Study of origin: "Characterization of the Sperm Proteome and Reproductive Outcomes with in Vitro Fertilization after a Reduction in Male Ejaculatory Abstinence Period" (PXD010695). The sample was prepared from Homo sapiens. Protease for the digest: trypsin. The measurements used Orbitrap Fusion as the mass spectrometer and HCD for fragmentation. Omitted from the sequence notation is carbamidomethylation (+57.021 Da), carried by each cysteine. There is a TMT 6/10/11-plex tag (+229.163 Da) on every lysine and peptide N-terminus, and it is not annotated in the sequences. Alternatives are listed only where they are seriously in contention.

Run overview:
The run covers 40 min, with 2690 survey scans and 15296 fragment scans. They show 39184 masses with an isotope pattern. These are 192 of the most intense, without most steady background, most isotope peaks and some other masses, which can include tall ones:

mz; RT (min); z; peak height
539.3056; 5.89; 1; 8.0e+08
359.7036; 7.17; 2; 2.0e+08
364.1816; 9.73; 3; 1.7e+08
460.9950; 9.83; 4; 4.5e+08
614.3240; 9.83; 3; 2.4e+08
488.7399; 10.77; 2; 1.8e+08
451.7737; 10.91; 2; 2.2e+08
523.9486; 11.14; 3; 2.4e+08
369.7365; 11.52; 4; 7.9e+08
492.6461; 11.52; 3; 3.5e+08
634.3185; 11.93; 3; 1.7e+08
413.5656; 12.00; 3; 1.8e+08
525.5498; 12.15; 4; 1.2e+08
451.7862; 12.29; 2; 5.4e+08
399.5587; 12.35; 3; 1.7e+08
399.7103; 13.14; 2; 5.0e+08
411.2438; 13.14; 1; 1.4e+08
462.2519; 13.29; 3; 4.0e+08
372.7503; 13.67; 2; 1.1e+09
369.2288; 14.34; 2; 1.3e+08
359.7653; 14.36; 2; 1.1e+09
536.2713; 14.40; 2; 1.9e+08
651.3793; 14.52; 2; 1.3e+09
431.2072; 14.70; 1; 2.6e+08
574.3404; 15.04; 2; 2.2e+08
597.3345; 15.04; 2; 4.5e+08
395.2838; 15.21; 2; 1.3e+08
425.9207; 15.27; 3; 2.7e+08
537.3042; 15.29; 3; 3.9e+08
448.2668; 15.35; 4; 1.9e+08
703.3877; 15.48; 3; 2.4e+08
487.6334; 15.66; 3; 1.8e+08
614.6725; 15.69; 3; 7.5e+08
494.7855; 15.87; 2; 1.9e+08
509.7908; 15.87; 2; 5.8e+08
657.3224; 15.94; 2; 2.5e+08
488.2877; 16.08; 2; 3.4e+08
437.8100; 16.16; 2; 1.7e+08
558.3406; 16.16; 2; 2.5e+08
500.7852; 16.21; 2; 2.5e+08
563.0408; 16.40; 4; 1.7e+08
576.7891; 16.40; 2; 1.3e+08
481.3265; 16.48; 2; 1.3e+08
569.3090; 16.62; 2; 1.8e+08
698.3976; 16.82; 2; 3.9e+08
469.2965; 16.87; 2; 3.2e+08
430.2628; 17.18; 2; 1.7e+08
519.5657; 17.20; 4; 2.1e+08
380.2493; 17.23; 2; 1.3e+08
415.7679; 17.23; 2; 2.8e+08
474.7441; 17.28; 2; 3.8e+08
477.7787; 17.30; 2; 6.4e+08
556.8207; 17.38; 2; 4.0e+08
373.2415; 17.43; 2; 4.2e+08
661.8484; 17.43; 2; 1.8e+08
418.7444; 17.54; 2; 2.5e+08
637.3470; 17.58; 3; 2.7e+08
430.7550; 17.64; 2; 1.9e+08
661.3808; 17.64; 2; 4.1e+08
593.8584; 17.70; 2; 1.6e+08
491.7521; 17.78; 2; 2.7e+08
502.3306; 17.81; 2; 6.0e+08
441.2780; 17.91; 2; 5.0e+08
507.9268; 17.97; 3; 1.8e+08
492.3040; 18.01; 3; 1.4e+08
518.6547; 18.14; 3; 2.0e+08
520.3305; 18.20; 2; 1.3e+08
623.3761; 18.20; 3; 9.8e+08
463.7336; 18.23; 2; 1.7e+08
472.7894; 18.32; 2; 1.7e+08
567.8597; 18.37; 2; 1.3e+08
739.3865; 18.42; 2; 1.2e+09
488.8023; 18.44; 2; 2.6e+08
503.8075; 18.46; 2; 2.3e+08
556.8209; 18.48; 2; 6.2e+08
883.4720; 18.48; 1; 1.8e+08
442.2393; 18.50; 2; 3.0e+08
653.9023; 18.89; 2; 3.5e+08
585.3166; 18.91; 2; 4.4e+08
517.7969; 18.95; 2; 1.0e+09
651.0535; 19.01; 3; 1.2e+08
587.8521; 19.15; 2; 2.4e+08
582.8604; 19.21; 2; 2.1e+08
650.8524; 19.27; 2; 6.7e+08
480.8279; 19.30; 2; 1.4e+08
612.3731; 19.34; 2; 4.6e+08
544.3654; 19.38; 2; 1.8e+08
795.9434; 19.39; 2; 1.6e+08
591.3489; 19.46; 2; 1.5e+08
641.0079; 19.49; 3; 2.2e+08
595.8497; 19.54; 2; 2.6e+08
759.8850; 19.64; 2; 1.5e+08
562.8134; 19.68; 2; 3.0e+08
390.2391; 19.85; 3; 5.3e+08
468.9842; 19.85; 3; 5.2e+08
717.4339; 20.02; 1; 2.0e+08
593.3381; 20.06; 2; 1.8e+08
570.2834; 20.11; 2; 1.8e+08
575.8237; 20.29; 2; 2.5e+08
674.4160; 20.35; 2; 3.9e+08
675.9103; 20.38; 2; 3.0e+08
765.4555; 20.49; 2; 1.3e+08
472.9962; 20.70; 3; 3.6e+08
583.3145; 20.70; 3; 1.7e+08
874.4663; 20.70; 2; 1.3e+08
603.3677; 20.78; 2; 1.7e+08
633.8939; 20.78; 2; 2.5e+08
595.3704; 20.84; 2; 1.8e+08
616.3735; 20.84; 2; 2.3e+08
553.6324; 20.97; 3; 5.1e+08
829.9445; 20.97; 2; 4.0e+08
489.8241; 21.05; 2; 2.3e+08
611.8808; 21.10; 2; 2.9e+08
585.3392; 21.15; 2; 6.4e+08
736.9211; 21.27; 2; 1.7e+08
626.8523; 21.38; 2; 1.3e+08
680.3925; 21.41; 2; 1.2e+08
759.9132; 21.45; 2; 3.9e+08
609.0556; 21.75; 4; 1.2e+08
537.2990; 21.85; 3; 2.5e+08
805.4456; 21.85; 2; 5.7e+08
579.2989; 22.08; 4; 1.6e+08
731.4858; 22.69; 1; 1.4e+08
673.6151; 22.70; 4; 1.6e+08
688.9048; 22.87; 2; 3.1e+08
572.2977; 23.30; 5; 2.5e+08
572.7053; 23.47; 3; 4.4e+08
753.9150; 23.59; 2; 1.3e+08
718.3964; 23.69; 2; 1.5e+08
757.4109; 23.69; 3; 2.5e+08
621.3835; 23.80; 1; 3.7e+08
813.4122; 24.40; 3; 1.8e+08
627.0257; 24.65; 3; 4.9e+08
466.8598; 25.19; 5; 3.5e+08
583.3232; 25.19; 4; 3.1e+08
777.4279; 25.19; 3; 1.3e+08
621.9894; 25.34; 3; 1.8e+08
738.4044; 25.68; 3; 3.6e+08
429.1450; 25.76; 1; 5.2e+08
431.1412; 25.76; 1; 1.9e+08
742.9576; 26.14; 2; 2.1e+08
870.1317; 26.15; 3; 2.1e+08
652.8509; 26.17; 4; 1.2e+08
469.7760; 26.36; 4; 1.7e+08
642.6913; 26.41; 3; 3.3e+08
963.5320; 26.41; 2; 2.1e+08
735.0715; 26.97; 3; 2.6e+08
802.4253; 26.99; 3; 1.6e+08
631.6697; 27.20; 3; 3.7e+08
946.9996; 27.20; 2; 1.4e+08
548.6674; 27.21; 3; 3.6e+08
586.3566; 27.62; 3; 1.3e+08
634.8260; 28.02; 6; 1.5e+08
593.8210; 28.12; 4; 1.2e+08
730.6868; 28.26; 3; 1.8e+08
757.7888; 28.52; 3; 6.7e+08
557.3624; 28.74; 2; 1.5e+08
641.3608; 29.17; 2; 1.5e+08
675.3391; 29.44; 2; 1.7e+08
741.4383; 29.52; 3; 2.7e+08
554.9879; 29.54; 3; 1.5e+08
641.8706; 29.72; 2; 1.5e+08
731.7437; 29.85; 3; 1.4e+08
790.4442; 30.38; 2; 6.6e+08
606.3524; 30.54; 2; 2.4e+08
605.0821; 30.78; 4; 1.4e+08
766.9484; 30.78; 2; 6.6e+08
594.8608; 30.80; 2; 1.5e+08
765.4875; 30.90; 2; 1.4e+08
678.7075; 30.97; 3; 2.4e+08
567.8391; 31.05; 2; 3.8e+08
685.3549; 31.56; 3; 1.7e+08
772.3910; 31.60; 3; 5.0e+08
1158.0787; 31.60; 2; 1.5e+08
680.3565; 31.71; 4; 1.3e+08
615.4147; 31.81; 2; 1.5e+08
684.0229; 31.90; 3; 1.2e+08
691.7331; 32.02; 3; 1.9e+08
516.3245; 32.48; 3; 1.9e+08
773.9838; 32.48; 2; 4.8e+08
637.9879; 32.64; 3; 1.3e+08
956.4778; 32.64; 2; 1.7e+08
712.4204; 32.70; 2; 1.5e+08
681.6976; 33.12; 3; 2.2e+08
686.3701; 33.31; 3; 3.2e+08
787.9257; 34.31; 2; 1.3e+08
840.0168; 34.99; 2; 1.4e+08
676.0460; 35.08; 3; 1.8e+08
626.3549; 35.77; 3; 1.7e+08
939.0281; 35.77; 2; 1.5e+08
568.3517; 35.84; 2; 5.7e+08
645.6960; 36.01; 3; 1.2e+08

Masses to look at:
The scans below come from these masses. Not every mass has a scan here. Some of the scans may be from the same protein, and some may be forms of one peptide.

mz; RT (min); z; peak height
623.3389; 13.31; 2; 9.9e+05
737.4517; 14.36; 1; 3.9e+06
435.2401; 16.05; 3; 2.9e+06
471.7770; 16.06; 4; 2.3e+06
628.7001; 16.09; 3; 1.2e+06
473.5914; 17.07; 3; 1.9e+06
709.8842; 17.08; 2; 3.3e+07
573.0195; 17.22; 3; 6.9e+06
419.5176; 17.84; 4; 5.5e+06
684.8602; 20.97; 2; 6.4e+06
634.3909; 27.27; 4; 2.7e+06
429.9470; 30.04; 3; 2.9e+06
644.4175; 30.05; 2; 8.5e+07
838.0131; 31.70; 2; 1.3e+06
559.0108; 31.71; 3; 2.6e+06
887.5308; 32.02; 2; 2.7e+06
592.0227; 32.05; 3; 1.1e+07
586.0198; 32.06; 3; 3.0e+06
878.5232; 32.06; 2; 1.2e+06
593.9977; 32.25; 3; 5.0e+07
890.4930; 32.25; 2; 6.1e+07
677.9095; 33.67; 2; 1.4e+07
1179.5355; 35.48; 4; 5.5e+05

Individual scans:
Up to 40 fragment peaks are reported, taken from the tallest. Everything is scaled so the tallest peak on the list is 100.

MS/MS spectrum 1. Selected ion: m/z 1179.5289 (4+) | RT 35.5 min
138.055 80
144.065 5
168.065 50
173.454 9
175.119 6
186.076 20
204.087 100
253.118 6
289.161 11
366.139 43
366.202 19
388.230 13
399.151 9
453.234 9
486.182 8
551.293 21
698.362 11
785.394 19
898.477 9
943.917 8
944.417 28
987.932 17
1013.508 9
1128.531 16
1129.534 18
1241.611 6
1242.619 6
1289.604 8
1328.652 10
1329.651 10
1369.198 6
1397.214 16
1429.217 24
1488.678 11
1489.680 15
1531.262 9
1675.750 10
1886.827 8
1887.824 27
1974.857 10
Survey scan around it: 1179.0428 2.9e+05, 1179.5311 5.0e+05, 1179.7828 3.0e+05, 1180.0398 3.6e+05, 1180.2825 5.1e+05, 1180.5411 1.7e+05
Interpretation: no peptide assigned

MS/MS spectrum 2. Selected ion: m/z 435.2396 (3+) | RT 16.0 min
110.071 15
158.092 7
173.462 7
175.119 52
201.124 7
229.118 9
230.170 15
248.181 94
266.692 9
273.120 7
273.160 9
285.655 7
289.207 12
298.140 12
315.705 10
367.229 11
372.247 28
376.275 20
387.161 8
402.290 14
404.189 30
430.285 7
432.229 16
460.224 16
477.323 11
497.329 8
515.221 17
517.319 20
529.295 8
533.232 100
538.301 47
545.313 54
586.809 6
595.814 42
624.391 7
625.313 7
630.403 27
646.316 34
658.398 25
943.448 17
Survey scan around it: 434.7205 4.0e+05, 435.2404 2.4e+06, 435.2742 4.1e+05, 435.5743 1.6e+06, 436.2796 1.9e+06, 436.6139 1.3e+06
Interpretation: IDSLLENDR, probability 98%
Peaks accounted for:
y1-NH3	158.092
y1	175.119
internal-SL	201.124
cleaved tag	230.170
y2-NH3	273.120
y3-NH3	387.161
y3	404.189
a2	430.285
y4-H2O	515.221
a3	517.319
y4	533.232
b3	545.313
a4	630.403
y5	646.316
b4	658.398
y8-H2O	943.448

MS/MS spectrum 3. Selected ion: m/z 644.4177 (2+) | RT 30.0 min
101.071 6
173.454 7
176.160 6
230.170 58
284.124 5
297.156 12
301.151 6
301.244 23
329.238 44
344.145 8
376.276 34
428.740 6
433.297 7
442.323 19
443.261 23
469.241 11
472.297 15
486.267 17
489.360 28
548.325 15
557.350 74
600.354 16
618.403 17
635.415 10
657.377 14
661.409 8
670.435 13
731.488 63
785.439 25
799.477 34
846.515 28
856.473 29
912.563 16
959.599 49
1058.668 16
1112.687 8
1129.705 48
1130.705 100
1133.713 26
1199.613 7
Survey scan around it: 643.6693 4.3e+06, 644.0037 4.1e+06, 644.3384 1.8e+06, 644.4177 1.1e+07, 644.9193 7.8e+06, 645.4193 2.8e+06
Interpretation: VLDLELK, probability 99%
Peaks accounted for:
cleaved tag	230.170
a1	301.244
b1	329.238
y1	376.276
b2	442.323
y2	489.360
b3	557.350
y3	618.403
prec-H2O++	635.415
b4	670.435
y4	731.488
b5	799.477
y5	846.515
b6	912.563
y6	959.599

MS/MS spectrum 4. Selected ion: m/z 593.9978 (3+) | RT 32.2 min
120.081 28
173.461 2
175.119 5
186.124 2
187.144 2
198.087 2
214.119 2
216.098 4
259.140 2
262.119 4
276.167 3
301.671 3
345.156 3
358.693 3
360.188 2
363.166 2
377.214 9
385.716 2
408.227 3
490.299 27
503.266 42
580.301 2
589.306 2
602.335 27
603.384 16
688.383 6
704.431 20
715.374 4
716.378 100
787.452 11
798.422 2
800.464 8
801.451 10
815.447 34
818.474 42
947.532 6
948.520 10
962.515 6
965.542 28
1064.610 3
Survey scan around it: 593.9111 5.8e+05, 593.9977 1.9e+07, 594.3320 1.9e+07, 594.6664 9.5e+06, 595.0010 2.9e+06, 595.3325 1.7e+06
Interpretation: GTDVNVFNTILTTR, probability 99%
Peaks accounted for:
imm F	120.081
y1	175.119
internal-VN-CO	186.124
internal-NT-H2O	198.087
internal-VN	214.119
internal-NT	216.098
y2-NH3	259.140
internal-FN	262.119
y2	276.167
internal-FNT-H2O	345.156
y3-NH3	360.188
internal-FNT	363.166
y3	377.214
y4	490.299
b3	503.266
b4	602.335
y5	603.384
a5	688.383
y6	704.431
b5	716.378
a6	787.452
b6-NH3	798.422
y7-H2O	800.464
y7-NH3	801.451
b6	815.447
y7	818.474
y8-H2O	947.532
y8-NH3	948.520
b7	962.515
y8	965.542
y9	1064.610

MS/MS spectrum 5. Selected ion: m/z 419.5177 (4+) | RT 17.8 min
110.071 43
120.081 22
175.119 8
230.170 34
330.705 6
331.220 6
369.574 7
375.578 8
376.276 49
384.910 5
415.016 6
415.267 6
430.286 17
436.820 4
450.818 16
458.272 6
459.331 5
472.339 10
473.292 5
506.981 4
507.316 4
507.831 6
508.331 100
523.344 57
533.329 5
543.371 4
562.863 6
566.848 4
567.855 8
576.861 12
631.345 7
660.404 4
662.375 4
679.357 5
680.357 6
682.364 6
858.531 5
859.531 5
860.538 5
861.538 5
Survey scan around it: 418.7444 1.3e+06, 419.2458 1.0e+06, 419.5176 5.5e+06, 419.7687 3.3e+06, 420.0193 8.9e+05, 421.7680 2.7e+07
Interpretation: TVIKDHFK, probability 99%
Peaks accounted for:
imm H	110.071
imm F	120.081
cleaved tag	230.170
y3++	330.705
b1	331.220
y1	376.276
b6+++	384.910
prec-H2O++++	415.016
prec-H2O++++ iso1	415.267
b2	430.286
b4++	450.818
internal-KD	473.292
b5++	508.331
y2	523.344
b3	543.371
y5++	566.848
b6-H2O++	567.855
b6++	576.861
y3	660.404

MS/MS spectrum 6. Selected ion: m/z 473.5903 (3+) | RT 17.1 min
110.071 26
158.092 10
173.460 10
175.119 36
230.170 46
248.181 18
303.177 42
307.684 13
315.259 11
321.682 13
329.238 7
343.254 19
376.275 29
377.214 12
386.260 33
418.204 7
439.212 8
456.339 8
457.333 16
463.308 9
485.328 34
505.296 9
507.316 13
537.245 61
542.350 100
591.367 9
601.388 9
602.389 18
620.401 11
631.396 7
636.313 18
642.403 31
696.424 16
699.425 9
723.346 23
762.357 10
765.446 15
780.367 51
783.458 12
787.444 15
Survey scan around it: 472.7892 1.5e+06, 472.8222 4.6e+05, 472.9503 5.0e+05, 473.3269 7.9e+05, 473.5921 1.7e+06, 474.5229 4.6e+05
Interpretation: VGVGPGSVCTTR, probability 99%
Peaks accounted for:
y1-NH3	158.092
y1	175.119
cleaved tag	230.170
b1	329.238
y3	377.214
b2	386.260
y8++	439.212
a3	457.333
b3	485.328
y4	537.245
b4	542.350
y5	636.313
b6	696.424
y6	723.346
y7-H2O	762.357
b7-H2O	765.446
y7	780.367
b7	783.458

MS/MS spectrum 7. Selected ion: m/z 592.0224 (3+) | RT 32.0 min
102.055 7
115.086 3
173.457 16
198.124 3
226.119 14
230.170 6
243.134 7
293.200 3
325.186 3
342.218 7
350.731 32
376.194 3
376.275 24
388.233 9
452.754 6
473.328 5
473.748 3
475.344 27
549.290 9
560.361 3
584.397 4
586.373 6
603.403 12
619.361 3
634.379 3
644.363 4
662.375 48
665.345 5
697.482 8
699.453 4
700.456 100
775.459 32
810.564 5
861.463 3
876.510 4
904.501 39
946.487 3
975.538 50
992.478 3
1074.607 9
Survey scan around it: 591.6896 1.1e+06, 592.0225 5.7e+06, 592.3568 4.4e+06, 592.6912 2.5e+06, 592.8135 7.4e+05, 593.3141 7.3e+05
Interpretation: MTSILEAVPQVK, probability 99%
Peaks accounted for:
imm E	102.055
internal-PQ-CO	198.124
internal-PQ	226.119
cleaved tag	230.170
internal-LE	243.134
internal-VPQ	325.186
y4-NH3++	342.218
y4++	350.731
y1	376.275
y2	475.344
b3	549.290
y3-NH3	586.373
y3	603.403
a4	634.379
b4-H2O	644.363
b4	662.375
y4	700.456
b5	775.459
a6	876.510
b6	904.501
b7	975.538
b8	1074.607

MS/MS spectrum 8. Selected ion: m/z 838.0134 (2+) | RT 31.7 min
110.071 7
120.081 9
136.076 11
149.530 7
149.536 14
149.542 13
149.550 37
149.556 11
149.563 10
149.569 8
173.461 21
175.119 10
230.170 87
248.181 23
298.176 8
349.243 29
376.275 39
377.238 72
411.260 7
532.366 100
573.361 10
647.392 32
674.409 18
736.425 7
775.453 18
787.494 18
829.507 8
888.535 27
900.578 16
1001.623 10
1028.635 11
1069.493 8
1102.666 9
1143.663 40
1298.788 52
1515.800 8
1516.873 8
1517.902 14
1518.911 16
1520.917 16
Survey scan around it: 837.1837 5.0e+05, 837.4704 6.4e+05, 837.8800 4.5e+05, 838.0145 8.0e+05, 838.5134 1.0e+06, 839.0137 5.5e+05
Interpretation: FPVTILQN[+0.9840]GVK, probability 99%
Peaks accounted for:
imm F	120.081
cleaved tag	230.170
internal-PVT	298.176
a1	349.243
y1	376.275
b1	377.238
internal-PVTI	411.260
y3	532.366
b3	573.361
y4	647.392
b4	674.409
y5	775.453
b5	787.494
prec-NH3++	829.507
y6	888.535
b6	900.578
y7	1001.623
b7	1028.635
y8	1102.666
b8	1143.663
y10	1298.788

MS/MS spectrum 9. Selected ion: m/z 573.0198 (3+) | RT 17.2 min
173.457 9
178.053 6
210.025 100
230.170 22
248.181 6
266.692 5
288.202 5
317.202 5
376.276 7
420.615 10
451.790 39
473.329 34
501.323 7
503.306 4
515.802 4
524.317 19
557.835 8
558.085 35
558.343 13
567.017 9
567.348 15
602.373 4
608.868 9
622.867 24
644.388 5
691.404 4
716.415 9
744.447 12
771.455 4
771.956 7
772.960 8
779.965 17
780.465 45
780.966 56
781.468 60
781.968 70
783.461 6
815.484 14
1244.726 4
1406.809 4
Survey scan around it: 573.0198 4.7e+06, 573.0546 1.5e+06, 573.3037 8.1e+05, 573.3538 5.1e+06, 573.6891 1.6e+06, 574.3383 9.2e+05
Interpretation: SIKDVNEPK, probability 99%
Peaks accounted for:
cleaved tag	230.170
b1	317.202
y1	376.276
b4++	451.790
y2	473.329
b5++	501.323
b6++	558.343
prec-H2O+++	567.017
prec-NH3+++	567.348
y3	602.373
b7++	622.867
y7++	644.388
y4	716.415
y5	815.484
b7	1244.726

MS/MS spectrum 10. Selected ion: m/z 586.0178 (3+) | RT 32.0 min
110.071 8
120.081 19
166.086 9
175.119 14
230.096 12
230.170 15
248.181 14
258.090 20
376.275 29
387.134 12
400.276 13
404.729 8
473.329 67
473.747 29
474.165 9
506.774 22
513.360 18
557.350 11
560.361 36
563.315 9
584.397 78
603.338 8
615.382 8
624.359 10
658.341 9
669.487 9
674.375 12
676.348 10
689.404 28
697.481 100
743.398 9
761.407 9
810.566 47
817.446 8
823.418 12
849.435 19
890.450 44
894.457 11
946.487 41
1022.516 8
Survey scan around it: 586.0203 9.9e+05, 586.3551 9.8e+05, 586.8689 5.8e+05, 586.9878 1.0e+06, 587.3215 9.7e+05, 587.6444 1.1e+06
Interpretation: GLIALLPCESPK, probability 99%
Peaks accounted for:
internal-PC-CO	230.096
cleaved tag	230.170
internal-PC	258.090
y1	376.275
internal-PCE	387.134
b2	400.276
y2	473.329
y6++	473.747
internal-PCES	474.165
b3	513.360
y3	560.361
b4	584.397
a5	669.487
y4	689.404
b5	697.481
b6	810.566
y5	849.435
y6	946.487

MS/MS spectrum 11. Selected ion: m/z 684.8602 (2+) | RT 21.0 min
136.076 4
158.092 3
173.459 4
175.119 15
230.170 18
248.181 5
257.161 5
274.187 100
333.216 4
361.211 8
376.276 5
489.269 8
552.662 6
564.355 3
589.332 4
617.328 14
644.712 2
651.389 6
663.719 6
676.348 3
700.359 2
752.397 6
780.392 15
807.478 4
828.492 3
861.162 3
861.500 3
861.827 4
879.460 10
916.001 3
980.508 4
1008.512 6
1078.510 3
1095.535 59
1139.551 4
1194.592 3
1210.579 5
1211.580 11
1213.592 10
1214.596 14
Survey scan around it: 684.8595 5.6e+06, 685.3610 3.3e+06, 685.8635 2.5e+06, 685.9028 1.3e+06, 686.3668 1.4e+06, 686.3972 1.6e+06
Interpretation: MQQYVTDVR, probability 99%
Peaks accounted for:
imm Y	136.076
y1-NH3	158.092
y1	175.119
cleaved tag	230.170
y2-NH3	257.161
y2	274.187
a1	333.216
b1	361.211
b2	489.269
y5	589.332
b3	617.328
prec-NH3++	676.348
y6	752.397
b4	780.392
b5	879.460
b6	980.508
y8	1008.512
b7-NH3	1078.510
b7	1095.535

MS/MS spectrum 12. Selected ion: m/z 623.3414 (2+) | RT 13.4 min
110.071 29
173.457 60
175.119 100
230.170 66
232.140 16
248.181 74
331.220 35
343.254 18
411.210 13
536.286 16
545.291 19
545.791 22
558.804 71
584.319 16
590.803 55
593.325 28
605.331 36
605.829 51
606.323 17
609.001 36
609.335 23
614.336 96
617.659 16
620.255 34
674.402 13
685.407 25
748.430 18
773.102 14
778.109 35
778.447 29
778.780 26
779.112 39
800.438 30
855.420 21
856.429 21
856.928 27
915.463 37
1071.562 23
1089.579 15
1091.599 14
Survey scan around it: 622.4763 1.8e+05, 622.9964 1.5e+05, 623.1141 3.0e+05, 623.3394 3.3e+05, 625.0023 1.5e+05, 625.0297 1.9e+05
Interpretation: LINDDDRR, probability 98%
Peaks accounted for:
y1	175.119
cleaved tag	230.170
y2	331.220
b1	343.254
b7++	536.286
prec-H2O++	614.336
b4	685.407
b5	800.438
b6	915.463
b7	1071.562

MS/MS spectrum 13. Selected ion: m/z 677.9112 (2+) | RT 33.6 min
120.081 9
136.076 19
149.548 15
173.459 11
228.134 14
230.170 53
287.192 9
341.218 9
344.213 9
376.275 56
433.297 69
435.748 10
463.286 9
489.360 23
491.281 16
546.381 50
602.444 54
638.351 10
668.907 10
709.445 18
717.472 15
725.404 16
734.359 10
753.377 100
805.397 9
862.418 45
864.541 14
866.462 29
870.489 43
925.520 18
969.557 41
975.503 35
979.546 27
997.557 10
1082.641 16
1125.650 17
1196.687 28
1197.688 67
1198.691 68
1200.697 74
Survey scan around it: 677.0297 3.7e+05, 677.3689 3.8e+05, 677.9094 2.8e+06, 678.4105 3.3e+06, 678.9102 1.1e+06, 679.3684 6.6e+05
Interpretation: GGFFDILK, probability 99%
Peaks accounted for:
imm F	120.081
cleaved tag	230.170
b1	287.192
b2	344.213
y1	376.275
a3	463.286
y2	489.360
b3	491.281
y3	602.444
b4	638.351
prec-H2O++	668.907
y4	717.472
b5	753.377
y5	864.541
b6	866.462
b7	979.546

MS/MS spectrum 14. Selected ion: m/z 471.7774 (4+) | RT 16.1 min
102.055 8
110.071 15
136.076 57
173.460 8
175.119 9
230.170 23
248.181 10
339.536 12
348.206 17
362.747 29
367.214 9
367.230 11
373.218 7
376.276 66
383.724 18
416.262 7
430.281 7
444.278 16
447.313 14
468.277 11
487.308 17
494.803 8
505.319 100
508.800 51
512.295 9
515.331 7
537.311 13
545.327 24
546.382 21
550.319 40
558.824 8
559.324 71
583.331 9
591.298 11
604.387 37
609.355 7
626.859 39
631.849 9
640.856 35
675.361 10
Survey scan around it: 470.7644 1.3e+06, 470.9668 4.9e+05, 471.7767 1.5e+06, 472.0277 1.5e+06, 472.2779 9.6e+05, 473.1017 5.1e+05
Interpretation: KHYETYVEK, probability 98%
Peaks accounted for:
imm E	102.055
imm H	110.071
imm Y	136.076
cleaved tag	230.170
b4+++	339.536
b2++	362.747
b5+++	373.218
y1	376.276
b3++	444.278
y2-H2O	487.308
y2	505.319
b4++	508.800
b5-H2O++	550.319
b5++	559.324
y3	604.387
b6-H2O++	631.849
b6++	640.856

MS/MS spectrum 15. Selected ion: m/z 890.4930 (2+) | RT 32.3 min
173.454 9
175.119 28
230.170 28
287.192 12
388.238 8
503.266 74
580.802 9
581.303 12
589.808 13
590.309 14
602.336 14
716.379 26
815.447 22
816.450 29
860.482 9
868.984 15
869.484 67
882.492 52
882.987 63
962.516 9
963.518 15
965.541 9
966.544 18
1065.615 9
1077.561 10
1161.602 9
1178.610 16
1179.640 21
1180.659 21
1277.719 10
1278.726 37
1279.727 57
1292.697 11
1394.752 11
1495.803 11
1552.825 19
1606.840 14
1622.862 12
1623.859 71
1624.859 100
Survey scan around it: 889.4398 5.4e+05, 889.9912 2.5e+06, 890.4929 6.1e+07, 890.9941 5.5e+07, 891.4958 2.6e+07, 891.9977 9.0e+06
The same neutral mass as scan 4, at another charge and at about the same time. The peaks in common include scan 4's b3, b4, b5, b6, b7, y1 and y8.
Interpretation: GTDVNVFNTILTTR, probability 99%
Peaks accounted for:
y1	175.119
cleaved tag	230.170
b1	287.192
b2	388.238
b3	503.266
b4	602.336
b5	716.379
b6	815.447
b7	962.516
y8	965.541
y11	1277.719

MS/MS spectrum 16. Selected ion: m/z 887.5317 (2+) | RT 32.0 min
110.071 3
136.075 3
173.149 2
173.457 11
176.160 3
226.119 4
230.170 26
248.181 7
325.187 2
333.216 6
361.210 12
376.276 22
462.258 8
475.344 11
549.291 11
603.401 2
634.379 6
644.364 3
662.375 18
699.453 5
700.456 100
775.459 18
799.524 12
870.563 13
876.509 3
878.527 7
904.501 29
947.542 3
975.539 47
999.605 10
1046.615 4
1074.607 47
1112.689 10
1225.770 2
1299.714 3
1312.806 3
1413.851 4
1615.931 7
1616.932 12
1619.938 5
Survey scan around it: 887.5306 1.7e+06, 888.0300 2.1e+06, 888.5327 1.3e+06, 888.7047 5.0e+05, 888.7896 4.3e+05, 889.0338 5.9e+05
The same neutral mass as scan 7, at another charge and at about the same time. Recurring here: that scan's b5, b6, b7, b8, y1, y2, y3 and y4.
Interpretation: MTSILEAVPQVK, probability 99%
Peaks accounted for:
internal-PQ	226.119
cleaved tag	230.170
internal-VPQ	325.187
a1	333.216
b1	361.210
y1	376.276
b2	462.258
y2	475.344
b3	549.291
y3	603.401
a4	634.379
b4-H2O	644.364
b4	662.375
y4	700.456
b5	775.459
y5	799.524
y6	870.563
a6	876.509
prec-H2O++	878.527
b6	904.501
a7	947.542
b7	975.539
y7	999.605
a8	1046.615
b8	1074.607
y8	1112.689
y9	1225.770
b10	1299.714
y10	1312.806
y11	1413.851

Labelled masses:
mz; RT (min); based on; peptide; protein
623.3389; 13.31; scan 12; LINDDDRR; DNAH12
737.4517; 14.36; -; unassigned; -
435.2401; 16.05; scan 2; IDSLLENDR; CLU
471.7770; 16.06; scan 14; KHYETYVEK; DNAH12
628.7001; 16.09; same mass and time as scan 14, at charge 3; KHYETYVEK; DNAH12
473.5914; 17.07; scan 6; VGVGPGSVCTTR; GMPR
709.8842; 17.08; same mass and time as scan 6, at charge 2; VGVGPGSVCTTR; GMPR
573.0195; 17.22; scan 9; SIKDVNEPK; DNAH12
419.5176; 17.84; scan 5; TVIKDHFK; DNAH12
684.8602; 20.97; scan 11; MQQYVTDVR; DNAH12
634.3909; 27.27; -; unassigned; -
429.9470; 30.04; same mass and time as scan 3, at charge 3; VLDLELK; ANXA1
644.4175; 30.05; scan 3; VLDLELK; ANXA1
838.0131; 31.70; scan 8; FPVTILQN[+0.9840]GVK; DNAH12
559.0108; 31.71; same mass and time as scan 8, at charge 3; FPVTILQN[+0.9840]GVK; DNAH12
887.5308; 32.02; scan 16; MTSILEAVPQVK; GMPR
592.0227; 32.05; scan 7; MTSILEAVPQVK; GMPR
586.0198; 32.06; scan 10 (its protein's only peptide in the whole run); GLIALLPCESPK; ARMH1 (rests on one peptide)
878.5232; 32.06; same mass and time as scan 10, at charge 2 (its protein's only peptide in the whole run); GLIALLPCESPK; ARMH1 (rests on one peptide)
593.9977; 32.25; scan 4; GTDVNVFNTILTTR; ANXA1
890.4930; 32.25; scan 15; GTDVNVFNTILTTR; ANXA1
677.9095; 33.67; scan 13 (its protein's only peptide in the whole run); GGFFDILK; ANKEF1 (rests on one peptide)
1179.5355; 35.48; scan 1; unassigned; -

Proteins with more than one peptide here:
- Scans 3, 4 and 15: 2 peptides of Annexin A1 (ANXA1, P04083). These scans cover residues 215-228 and 251-257 of its 346 residues.
- Scans 5, 8, 9, 11, 12 and 14: 6 peptides of Dynein axonemal heavy chain 12 (DNAH12, Q6ZR08). These scans cover residues 409-417, 635-643, 1456-1464, 2135-2142, 2150-2157 and 2594-2604 of its 3092 residues.
- Scans 6, 7 and 16: 2 peptides of GMP reductase 1 (GMPR, P36959). These scans cover residues 113-124 and 178-189 of its 345 residues.